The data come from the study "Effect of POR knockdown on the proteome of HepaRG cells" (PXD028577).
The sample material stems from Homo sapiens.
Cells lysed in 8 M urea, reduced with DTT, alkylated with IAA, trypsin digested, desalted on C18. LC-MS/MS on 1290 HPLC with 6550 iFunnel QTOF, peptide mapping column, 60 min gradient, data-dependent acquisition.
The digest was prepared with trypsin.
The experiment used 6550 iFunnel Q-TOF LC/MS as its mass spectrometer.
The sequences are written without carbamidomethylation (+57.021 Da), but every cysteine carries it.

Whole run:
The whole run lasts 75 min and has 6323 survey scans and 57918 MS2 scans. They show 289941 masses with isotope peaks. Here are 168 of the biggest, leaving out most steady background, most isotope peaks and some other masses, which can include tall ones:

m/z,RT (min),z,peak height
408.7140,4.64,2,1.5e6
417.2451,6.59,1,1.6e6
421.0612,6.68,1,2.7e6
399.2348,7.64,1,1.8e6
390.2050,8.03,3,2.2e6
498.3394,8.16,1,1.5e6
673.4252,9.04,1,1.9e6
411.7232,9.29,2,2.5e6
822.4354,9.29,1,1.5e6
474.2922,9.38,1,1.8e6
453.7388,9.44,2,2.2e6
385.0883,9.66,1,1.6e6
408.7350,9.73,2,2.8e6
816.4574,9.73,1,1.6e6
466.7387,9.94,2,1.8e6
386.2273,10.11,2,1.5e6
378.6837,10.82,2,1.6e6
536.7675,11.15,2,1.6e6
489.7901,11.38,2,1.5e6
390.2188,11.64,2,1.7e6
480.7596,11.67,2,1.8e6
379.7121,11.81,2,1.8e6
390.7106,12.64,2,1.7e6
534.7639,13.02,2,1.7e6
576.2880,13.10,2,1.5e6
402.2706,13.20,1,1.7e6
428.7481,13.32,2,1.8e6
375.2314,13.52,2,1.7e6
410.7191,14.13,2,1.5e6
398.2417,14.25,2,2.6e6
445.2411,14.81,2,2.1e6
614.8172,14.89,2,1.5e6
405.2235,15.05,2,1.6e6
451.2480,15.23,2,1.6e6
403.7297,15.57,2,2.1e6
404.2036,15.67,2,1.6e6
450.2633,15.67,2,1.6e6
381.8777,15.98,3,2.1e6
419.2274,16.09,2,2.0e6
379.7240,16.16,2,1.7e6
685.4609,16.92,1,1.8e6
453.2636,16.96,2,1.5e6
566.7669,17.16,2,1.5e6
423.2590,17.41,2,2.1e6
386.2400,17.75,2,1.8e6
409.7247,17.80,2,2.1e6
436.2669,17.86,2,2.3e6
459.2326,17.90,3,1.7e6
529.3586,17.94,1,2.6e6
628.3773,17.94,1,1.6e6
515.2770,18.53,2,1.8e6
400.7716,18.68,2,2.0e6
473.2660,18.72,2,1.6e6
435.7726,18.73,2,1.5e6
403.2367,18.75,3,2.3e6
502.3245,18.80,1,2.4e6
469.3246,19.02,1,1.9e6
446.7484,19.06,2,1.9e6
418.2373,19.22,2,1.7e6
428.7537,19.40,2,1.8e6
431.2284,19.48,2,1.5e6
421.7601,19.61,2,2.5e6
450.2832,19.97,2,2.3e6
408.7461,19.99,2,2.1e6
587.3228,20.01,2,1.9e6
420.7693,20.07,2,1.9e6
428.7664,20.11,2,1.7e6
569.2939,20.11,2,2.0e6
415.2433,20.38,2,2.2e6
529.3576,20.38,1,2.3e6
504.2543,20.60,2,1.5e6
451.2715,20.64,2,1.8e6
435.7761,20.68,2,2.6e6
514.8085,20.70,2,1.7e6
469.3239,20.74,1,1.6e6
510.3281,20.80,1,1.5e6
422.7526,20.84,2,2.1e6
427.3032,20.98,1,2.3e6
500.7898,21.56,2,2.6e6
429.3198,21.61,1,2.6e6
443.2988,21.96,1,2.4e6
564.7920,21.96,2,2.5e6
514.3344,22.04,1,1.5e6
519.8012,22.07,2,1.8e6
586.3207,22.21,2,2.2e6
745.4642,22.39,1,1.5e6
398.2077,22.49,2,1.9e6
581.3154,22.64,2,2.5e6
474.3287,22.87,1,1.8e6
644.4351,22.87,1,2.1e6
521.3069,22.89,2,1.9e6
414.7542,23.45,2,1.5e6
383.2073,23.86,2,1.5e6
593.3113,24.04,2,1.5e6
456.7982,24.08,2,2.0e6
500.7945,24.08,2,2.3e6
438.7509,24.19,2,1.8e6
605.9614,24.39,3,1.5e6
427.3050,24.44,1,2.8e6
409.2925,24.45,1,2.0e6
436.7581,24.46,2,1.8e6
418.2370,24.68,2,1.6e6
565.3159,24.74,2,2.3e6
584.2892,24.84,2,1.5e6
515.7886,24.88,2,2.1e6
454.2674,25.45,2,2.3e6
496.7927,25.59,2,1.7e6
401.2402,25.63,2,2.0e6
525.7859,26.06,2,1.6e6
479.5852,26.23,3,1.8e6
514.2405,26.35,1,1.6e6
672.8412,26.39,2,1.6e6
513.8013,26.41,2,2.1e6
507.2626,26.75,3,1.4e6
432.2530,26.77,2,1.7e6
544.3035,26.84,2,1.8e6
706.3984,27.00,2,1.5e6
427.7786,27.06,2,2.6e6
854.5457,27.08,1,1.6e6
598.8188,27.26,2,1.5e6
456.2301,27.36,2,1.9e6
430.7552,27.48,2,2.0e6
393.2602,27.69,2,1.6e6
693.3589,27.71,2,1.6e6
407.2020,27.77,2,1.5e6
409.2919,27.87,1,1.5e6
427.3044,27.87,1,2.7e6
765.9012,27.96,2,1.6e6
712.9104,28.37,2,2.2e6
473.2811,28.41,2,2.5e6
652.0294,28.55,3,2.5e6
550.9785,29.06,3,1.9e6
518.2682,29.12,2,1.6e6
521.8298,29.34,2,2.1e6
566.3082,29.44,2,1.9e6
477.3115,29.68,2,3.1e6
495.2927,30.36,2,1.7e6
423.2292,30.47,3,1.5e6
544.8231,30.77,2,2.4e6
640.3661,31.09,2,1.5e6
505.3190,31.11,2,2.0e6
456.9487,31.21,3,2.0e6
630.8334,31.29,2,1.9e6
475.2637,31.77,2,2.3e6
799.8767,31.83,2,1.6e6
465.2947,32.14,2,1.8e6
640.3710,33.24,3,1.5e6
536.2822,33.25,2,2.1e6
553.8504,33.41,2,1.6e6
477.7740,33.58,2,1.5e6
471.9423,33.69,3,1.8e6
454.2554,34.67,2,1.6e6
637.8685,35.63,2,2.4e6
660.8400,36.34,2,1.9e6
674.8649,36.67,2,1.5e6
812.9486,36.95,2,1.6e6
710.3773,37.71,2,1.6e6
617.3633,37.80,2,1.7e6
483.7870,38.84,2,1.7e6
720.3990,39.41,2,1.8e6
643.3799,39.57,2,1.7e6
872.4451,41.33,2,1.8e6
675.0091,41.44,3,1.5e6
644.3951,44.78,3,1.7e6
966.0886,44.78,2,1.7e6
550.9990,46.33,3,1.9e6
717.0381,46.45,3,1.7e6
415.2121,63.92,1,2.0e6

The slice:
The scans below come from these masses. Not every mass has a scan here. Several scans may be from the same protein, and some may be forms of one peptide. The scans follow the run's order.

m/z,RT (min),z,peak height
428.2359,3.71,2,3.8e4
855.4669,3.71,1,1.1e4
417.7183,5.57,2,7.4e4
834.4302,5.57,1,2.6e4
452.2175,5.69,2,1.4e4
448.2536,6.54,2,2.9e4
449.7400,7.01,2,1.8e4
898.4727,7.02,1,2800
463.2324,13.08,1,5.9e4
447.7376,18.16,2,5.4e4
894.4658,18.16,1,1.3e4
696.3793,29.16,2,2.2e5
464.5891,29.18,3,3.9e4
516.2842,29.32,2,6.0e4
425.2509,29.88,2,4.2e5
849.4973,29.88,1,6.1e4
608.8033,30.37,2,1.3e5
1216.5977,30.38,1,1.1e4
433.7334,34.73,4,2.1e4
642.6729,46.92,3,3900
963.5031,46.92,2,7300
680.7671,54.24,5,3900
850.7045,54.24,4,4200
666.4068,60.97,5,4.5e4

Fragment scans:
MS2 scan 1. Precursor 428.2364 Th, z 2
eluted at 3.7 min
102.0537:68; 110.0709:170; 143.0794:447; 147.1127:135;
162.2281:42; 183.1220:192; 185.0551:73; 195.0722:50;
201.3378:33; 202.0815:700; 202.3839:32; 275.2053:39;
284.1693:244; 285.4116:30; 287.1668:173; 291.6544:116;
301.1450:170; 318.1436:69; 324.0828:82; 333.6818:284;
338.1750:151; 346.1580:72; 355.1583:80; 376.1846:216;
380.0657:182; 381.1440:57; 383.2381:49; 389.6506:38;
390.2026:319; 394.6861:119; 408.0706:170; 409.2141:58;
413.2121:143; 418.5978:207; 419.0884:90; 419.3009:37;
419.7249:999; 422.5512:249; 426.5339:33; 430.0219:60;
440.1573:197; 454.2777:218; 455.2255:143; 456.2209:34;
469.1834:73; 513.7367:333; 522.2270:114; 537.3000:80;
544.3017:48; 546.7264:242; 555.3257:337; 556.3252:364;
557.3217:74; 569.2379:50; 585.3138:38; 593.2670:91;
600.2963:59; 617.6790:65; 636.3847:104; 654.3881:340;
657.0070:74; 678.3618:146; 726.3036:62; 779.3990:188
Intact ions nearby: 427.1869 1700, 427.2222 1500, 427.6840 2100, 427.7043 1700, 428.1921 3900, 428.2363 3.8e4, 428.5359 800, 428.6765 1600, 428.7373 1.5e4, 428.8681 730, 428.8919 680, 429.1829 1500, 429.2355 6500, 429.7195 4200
Possible identities:
1) SNVTAVHK, confident, 99%
Fragment ions:
147.1127: y1 +K
284.1693: y2 +H
383.2381: y3 +V
454.2777: y4 +A
555.3257: y5 +T
654.3881: y6 +V
202.0815: b2 +SN
301.1450: b3 +V
636.3847: y6-H2O
185.0551: b2-NH3
455.2255: b5-H2O
419.7249: precursor-NH3 2+
409.2141: internal TAVH
110.0709: imm(H)

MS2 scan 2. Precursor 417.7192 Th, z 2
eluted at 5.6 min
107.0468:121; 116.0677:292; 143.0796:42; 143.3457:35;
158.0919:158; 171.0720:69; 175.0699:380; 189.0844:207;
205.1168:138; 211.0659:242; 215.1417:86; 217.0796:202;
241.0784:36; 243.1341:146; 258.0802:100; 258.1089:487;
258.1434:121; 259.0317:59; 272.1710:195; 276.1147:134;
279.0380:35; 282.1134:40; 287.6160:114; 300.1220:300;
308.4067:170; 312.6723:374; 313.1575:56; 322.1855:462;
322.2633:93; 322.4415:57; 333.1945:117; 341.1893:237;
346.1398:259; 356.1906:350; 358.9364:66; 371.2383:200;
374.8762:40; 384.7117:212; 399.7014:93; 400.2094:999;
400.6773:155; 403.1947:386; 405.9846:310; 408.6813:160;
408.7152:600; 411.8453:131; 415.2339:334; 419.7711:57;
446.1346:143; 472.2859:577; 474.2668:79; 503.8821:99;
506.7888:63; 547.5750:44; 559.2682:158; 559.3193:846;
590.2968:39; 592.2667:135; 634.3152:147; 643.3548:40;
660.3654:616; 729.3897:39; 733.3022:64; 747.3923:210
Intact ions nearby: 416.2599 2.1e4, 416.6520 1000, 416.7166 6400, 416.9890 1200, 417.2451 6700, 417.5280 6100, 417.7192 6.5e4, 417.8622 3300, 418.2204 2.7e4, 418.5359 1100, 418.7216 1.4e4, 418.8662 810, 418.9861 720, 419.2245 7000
Possible identities:
1) SSTSTVPR, confident, 99%
Fragment ions:
272.1710: y2 +PR
371.2383: y3 +V
472.2859: y4 +T
559.3193: y5 +S
660.3654: y6 +T
747.3923: y7 +S
175.0699: b2 +SS
276.1147: b3 +T
158.0919: y1-NH3
729.3897: y7-H2O
258.1089: b3-H2O
408.7152: precursor-H2O 2+

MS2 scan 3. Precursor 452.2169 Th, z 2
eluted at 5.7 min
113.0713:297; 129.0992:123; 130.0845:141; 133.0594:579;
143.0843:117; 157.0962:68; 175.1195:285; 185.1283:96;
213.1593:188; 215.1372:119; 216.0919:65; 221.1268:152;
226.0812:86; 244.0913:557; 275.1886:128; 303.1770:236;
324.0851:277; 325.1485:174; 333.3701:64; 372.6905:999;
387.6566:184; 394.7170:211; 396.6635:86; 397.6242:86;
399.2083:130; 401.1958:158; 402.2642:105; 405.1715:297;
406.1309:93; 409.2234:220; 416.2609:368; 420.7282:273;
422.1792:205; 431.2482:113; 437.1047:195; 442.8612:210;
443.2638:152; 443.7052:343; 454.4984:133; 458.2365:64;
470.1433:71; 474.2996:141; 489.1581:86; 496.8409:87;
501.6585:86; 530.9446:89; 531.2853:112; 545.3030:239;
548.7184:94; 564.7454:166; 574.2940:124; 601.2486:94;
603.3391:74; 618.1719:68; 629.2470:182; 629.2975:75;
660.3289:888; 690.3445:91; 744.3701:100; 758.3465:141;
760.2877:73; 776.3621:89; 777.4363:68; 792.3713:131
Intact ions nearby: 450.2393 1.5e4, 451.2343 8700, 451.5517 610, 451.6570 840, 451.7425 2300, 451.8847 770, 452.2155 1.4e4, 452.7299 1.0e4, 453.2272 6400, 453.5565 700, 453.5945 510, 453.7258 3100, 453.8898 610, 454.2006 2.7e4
Possible identities:
1) DGADEIQR, fairly confident, 90%
Fragment ions:
175.1195: y1 +R
303.1770: y2 +Q
416.2609: y3 +I
545.3030: y4 +E
660.3289: y5 +D
244.0913: b3 +DGA
601.2486: b6 +DEI
226.0812: b3-H2O

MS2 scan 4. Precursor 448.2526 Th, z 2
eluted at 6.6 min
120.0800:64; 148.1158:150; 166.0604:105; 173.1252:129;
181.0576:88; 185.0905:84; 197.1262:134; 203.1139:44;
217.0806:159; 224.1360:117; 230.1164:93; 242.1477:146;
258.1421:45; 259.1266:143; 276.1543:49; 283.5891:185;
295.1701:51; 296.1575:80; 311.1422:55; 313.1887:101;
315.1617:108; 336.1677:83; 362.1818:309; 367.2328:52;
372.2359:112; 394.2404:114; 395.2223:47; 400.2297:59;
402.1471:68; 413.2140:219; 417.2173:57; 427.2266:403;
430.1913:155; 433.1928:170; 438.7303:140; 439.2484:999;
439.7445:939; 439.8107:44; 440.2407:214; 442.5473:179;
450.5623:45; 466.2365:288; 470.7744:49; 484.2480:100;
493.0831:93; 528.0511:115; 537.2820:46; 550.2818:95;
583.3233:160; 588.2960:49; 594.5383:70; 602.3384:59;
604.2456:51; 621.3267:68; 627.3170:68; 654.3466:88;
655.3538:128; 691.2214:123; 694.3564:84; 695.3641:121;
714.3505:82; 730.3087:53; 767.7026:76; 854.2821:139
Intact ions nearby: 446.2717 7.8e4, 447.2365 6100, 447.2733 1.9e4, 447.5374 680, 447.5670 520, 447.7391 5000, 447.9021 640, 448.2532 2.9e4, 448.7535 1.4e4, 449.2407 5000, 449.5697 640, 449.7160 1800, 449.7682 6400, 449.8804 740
Possible identities:
1) QLAVAHEK, confident, 99%
Fragment ions:
276.1543: y2 +EK
413.2140: y3 +H
484.2480: y4 +A
583.3233: y5 +V
654.3466: y6 +A
242.1477: b2 +QL
313.1887: b3 +A
258.1421: y2-H2O
259.1266: y2-NH3
466.2365: y4-H2O
224.1360: b2-H2O
296.1575: b3-NH3
394.2404: b4-H2O
395.2223: b4-NH3
602.3384: b6-H2O
439.2484: precursor-H2O 2+
439.7445: precursor-NH3 2+

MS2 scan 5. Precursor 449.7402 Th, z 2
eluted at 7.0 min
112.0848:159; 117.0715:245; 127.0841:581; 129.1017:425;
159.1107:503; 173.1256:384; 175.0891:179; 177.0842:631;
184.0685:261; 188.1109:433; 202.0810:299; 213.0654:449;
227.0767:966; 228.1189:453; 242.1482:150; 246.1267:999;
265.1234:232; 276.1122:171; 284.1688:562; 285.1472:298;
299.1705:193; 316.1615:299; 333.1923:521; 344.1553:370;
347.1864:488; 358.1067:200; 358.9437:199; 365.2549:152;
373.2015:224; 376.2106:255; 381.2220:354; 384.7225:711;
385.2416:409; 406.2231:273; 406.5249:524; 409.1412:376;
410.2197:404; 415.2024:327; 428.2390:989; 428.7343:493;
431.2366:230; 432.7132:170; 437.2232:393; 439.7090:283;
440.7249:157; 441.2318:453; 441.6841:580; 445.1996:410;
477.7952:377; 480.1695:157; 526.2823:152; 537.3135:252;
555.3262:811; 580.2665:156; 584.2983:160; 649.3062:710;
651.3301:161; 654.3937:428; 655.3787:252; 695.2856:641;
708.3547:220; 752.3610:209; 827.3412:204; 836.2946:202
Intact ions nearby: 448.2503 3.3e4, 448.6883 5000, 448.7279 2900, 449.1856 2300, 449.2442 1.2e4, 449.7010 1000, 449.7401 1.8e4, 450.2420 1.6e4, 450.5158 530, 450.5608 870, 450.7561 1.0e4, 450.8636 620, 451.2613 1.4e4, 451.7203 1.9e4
Compared with scan 1, this peptide measures about 43.01 Da heavier. Recurring here: scan 1's y2, y5 and y6. Shifted by that mass: scan 1's b3 to 344.1553.
Possible identities:
1) (carb)-SNVTAVHK, fairly confident, 90%
Fragment ions:
284.1688: y2 +HK
555.3262: y5 +TAV
654.3937: y6 +V
384.7225: y7 2+ +N
344.1553: b3 +(carb)-SNV
445.1996: b4 +T
752.3610: b7 +AVH
129.1017: y1-H2O
537.3135: y5-H2O
376.2106: y7-NH3 2+
227.0767: b2-H2O
316.1615: a3
441.2318: precursor-NH3 2+

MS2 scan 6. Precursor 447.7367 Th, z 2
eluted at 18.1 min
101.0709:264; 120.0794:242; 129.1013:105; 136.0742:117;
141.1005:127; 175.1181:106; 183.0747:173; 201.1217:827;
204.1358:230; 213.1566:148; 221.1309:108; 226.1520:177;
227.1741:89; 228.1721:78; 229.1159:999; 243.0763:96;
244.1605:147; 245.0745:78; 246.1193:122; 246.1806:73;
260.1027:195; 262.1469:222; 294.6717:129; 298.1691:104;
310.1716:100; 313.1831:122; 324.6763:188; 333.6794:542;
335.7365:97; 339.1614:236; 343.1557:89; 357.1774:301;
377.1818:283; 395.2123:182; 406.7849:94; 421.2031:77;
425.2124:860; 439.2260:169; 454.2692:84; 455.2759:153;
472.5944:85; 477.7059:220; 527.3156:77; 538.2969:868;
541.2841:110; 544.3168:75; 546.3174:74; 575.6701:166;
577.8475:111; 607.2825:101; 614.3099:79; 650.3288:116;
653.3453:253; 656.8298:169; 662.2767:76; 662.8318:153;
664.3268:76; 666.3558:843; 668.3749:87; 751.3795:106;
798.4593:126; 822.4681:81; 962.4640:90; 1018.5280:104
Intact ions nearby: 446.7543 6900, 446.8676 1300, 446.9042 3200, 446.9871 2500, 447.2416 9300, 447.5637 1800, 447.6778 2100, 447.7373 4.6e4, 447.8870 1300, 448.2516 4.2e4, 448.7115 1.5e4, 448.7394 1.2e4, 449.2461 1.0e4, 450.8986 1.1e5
Possible identities:
1) DLQIYSR, confident, 98%
Fragment ions:
175.1181: y1 +R
262.1469: y2 +S
425.2124: y3 +Y
538.2969: y4 +I
666.3558: y5 +Q
333.6794: y5 2+
229.1159: b2 +DL
357.1774: b3 +Q
324.6763: y5-H2O 2+
339.1614: b3-H2O
201.1217: a2
439.2260: precursor-NH3 2+
101.0709: imm(Q)
136.0742: imm(Y)

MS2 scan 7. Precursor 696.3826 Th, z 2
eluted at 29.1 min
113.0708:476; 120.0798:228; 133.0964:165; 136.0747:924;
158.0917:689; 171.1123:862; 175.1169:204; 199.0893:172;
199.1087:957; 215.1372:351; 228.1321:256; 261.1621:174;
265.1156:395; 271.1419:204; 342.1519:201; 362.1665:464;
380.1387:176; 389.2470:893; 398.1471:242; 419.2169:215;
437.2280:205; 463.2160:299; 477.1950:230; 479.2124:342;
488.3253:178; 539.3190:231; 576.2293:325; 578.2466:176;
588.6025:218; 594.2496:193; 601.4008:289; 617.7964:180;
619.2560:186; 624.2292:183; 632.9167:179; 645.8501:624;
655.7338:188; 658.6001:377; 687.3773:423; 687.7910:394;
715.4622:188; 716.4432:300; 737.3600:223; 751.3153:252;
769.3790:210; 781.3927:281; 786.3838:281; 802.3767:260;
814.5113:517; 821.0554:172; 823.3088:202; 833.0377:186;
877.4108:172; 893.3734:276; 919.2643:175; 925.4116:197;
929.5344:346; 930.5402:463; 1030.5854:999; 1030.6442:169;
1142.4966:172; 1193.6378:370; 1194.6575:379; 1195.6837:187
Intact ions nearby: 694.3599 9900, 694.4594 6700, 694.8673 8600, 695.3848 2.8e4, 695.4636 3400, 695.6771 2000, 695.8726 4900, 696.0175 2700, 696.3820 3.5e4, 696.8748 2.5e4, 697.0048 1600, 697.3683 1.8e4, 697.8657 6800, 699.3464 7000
Possible identities:
1) TPYTDVNIVTIR, confident, 99%
Fragment ions:
175.1169: y1 +R
389.2470: y3 +TI
488.3253: y4 +V
601.4008: y5 +I
814.5113: y7 +VN
929.5344: y8 +D
1030.5854: y9 +T
1193.6378: y10 +Y
645.8501: y11 2+ +P
199.1087: b2 +TP
362.1665: b3 +Y
463.2160: b4 +T
578.2466: b5 +D
158.0917: y1-NH3
171.1123: a2
687.3773: precursor-H2O 2+
215.1372: internal TI
228.1321: internal NI
265.1156: internal YT
477.1950: internal PYTD
479.2124: internal YTDV
136.0747: imm(Y)

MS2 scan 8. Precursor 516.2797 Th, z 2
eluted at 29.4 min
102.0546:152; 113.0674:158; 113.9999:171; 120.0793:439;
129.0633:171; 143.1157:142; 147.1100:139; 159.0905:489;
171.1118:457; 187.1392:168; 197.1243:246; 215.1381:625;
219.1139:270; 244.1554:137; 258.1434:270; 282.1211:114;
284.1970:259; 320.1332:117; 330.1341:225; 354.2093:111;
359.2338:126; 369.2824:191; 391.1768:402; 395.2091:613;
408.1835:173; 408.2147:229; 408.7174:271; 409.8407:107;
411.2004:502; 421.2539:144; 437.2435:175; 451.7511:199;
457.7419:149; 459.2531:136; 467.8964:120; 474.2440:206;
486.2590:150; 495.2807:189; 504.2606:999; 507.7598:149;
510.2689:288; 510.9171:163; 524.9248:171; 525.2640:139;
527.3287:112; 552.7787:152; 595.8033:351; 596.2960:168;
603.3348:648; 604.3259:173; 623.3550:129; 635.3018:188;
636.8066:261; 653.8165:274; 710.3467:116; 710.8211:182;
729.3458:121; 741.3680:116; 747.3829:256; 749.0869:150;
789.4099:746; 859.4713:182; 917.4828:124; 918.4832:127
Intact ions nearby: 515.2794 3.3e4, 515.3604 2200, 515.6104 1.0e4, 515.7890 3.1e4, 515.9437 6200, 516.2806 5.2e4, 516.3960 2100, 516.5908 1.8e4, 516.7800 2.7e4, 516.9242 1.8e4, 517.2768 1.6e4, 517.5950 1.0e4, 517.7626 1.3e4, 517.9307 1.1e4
Possible identities:
1) ELWVIDEK, leaning, 80%
Fragment ions:
147.1100: y1 +K
391.1768: y3 +DE
504.2606: y4 +I
603.3348: y5 +V
789.4099: y6 +W
395.2091: y6 2+
451.7511: y7 2+ +L
258.1434: y2-H2O
486.2590: y4-H2O
411.2004: b3-H2O
510.2689: b4-H2O
623.3550: b5-H2O
102.0546: a1
215.1381: a2
507.7598: precursor-NH3 2+
159.0905: imm(W)

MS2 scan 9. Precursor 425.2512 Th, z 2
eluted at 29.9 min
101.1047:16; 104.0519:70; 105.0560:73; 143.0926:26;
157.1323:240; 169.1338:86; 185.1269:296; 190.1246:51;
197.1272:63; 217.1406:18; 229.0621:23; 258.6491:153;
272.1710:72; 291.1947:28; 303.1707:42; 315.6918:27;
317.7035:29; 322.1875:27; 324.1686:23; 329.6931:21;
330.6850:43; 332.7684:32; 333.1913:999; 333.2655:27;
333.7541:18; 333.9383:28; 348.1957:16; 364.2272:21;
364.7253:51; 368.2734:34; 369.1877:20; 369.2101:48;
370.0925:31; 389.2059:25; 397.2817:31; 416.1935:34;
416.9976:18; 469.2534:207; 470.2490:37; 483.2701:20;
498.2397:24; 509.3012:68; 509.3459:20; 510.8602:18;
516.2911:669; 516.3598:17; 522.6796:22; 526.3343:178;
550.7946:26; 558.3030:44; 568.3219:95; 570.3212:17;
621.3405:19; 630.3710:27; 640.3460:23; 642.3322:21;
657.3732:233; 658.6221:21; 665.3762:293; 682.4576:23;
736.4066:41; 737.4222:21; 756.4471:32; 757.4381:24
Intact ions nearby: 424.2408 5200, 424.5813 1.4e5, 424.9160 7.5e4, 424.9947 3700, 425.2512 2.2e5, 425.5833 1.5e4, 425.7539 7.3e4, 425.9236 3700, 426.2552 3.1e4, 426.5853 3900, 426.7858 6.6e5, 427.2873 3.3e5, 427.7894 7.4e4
Possible identities:
1) IAPVFFR, confident, 99%
Fragment ions:
322.1875: y2 +FR
469.2534: y3 +F
568.3219: y4 +V
665.3762: y5 +P
333.1913: y5 2+
736.4066: y6 +A
185.1269: b2 +IA
657.3732: b6-H2O
157.1323: a2
169.1338: internal PV-CO
197.1272: internal PV

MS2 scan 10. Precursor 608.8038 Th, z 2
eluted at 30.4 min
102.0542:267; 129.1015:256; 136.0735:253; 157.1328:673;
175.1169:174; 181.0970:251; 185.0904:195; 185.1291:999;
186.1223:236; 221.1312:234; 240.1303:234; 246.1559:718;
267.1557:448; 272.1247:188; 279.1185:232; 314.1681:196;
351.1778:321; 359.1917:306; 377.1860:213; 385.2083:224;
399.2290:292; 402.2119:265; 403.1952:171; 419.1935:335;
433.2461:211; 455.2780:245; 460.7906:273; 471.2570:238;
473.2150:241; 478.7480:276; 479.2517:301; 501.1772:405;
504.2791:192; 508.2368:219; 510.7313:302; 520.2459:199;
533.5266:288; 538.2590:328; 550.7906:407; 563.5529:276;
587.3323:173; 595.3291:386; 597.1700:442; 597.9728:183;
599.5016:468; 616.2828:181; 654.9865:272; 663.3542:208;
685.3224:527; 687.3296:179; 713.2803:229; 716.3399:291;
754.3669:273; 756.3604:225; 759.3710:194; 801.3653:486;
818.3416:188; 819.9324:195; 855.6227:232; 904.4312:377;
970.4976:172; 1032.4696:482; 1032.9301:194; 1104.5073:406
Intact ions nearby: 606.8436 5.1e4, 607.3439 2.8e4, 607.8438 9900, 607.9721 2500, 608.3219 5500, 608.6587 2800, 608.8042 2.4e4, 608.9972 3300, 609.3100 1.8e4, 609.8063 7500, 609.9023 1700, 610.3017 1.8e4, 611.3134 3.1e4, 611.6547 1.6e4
Possible identities:
1) IAEFAFEYAR, confident, 99%
Fragment ions:
175.1169: y1 +R
246.1559: y2 +A
538.2590: y4 +EY
685.3224: y5 +F
756.3604: y6 +A
1032.4696: y8 +EF
185.1291: b2 +IA
314.1681: b3 +E
520.2459: y4-H2O
157.1328: a2
102.0542: imm(E)
136.0735: imm(Y)

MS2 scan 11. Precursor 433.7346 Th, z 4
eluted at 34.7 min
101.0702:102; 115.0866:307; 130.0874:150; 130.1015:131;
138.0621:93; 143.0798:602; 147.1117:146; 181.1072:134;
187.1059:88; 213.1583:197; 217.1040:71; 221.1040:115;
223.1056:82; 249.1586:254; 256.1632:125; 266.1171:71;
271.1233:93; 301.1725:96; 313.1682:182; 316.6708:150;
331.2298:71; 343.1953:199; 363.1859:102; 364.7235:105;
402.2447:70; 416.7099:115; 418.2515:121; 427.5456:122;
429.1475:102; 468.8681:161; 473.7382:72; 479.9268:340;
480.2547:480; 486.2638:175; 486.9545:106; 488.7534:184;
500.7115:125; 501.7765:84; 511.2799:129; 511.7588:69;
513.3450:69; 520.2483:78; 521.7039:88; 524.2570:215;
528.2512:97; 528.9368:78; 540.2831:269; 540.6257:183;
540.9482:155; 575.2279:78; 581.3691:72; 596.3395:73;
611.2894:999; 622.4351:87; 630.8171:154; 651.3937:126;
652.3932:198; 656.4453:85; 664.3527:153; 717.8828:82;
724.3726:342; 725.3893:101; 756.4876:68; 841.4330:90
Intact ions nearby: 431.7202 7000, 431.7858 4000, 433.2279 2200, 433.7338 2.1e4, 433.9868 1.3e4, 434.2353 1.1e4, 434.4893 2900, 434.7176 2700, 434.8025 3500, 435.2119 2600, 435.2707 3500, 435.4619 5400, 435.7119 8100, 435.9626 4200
Possible identities:
1) LYQHAVEYFLHAIK, confident, 99%
Fragment ions:
147.1117: y1 +K
331.2298: y3 +AI
581.3691: y5 +LH
364.7235: y6 2+ +F
664.3527: y11 2+
540.2831: y13 3+ +YQ
841.4330: b7
130.0874: y1-NH3
501.7765: y8-H2O 2+
524.2570: b4-H2O
249.1586: a2
101.0702: imm(Q)

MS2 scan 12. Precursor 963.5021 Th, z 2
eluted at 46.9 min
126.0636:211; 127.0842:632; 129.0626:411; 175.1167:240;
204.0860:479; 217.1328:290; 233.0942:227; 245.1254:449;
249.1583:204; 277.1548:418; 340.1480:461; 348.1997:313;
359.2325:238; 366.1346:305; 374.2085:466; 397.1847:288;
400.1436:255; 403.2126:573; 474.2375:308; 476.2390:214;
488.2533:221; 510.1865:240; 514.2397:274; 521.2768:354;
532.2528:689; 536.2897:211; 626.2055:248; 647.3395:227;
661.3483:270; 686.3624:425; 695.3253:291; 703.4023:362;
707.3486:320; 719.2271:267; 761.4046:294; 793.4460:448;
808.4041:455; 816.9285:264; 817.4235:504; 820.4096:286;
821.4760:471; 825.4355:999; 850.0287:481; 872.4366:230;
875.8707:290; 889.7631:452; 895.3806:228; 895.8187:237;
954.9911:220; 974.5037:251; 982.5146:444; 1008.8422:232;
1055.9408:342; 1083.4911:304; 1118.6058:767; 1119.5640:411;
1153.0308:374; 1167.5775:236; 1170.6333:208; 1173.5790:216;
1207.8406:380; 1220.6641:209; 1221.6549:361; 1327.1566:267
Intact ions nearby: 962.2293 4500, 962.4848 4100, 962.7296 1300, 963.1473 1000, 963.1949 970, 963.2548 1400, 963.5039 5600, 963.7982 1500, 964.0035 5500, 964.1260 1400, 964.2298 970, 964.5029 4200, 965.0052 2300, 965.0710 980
Possible identities:
1) IYPFWTPDIPLSSYVK, fairly confident, 90%
Fragment ions:
793.4460: y7
1118.6058: y10 +PDI
825.4355: y14 2+
277.1548: b2 +IY
374.2085: b3 +P
521.2768: b4 +F
808.4041: b6 +WT
249.1583: a2
954.9911: precursor-NH3 2+
532.2528: internal PFWT
647.3395: internal PLSSYV

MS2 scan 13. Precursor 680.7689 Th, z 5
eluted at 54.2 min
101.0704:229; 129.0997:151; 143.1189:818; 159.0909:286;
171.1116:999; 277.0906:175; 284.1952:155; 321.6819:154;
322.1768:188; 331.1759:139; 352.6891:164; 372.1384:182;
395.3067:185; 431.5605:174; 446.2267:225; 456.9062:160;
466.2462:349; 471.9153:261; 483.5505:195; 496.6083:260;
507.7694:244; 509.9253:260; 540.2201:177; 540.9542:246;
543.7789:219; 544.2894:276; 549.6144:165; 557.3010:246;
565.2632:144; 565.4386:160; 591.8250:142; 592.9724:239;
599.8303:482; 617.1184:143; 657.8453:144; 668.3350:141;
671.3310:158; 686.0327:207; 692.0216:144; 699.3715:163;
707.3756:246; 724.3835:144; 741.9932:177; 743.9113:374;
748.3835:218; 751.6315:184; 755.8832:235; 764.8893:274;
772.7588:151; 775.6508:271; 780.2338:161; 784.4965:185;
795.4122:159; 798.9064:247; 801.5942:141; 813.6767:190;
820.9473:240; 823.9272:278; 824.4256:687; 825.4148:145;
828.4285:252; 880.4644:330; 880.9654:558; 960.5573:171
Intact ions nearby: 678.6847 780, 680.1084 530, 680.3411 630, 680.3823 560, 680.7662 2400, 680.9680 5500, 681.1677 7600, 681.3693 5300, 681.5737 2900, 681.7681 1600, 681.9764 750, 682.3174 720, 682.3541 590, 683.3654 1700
Possible identities:
1) GLLIQDAHFHQLLCLLNSQIASVWHGTLSK, fairly confident, 90%
Fragment ions:
321.6819: y6 2+
828.4285: y7 +W
507.7694: y9 2+ +SV
599.8303: y11 2+ +IA
707.3756: y13 2+ +SQ
471.9153: y13 3+
509.9253: y14 3+ +N
820.9473: y15 2+ +L
171.1116: b2 +GL
284.1952: b3 +L
743.9113: b13 2+
823.9272: b14 2+ +C
549.6144: b14 3+
880.4644: b15 2+ +L
692.0216: b18 3+ +LNS
755.8832: y14-NH3 2+
143.1189: a2
101.0704: imm(Q)
159.0909: imm(W)
880.9654: b15 2+ isotope

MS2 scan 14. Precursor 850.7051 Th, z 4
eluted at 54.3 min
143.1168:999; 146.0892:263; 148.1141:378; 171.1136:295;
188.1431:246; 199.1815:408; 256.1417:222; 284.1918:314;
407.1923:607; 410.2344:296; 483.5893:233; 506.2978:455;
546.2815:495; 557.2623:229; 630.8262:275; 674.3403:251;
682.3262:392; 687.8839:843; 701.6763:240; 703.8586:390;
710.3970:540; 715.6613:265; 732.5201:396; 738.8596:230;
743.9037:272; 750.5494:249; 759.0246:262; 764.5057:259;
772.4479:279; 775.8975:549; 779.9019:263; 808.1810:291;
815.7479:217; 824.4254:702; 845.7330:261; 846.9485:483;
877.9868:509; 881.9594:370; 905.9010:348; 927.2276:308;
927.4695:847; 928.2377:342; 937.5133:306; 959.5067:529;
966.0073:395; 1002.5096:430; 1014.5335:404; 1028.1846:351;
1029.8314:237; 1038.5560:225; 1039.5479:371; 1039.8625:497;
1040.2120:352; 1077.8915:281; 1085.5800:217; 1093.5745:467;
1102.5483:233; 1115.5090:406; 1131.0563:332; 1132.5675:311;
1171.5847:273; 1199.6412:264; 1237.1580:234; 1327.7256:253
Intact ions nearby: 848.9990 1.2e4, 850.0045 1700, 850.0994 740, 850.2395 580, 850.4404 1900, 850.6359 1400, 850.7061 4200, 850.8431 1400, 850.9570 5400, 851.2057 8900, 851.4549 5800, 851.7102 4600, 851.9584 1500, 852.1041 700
Same neutral mass as scan 13, in a different charge state and at about the same time. Shared peaks include scan 13's b2, b3 and b13 2+.
Possible identities:
1) GLLIQDAHFHQLLCLLNSQIASVWHGTLSK, fairly confident, 90%
Fragment ions:
1014.5335: y9
1085.5800: y10 +A
1039.5479: y27 3+
779.9019: y27 4+
808.1810: y28 4+ +L
171.1136: b2 +GL
284.1918: b3 +L
1132.5675: b10
630.8262: b11 2+ +Q
743.9037: b13 2+ +LL
1237.1580: b22 2+
143.1168: a2

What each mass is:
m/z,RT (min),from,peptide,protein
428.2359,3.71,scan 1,SNVTAVHK,IDH3A
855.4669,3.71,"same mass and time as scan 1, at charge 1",SNVTAVHK,IDH3A
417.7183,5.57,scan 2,SSTSTVPR,ETFDH
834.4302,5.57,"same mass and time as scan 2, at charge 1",SSTSTVPR,ETFDH
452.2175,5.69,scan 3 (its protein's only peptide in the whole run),DGADEIQR,NXNL1 (rests on one peptide)
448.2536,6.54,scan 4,QLAVAHEK,ETFDH
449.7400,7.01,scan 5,(carb)-SNVTAVHK,IDH3A
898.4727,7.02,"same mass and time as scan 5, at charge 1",(carb)-SNVTAVHK,IDH3A
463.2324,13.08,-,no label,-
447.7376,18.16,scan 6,DLQIYSR,MYO1C
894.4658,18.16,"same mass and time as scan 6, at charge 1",DLQIYSR,MYO1C
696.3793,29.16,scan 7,TPYTDVNIVTIR,IDH3A
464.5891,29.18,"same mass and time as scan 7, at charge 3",TPYTDVNIVTIR,IDH3A
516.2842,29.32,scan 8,ELWVIDEK (uncertain),"ETFDH, if the peptide is right"
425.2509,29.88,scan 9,IAPVFFR,HIBCH
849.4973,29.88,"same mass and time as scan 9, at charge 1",IAPVFFR,HIBCH
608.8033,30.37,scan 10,IAEFAFEYAR,IDH3A
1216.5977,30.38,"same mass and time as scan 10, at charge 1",IAEFAFEYAR,IDH3A
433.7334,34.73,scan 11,LYQHAVEYFLHAIK,VPS4A
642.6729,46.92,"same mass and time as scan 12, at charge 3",IYPFWTPDIPLSSYVK,TTC38
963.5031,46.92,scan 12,IYPFWTPDIPLSSYVK,TTC38
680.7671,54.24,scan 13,GLLIQDAHFHQLLCLLNSQIASVWHGTLSK,TBRG4
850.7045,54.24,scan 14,GLLIQDAHFHQLLCLLNSQIASVWHGTLSK,TBRG4
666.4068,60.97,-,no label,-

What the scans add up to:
- Scans 1, 5, 7 and 10: 3 peptides of Isocitrate dehydrogenase [NAD] subunit alpha, mitochondrial (IDH3A, P50213). These scans cover residues 135-146, 179-188 and 193-200 of its 366 residues.
- Scans 2 and 4: 2 peptides of Electron transfer flavoprotein-ubiquinone oxidoreductase, mitochondrial (ETFDH, Q16134). These scans cover residues 34-41 and 89-96 of its 617 residues. Scan 8 may belong here too.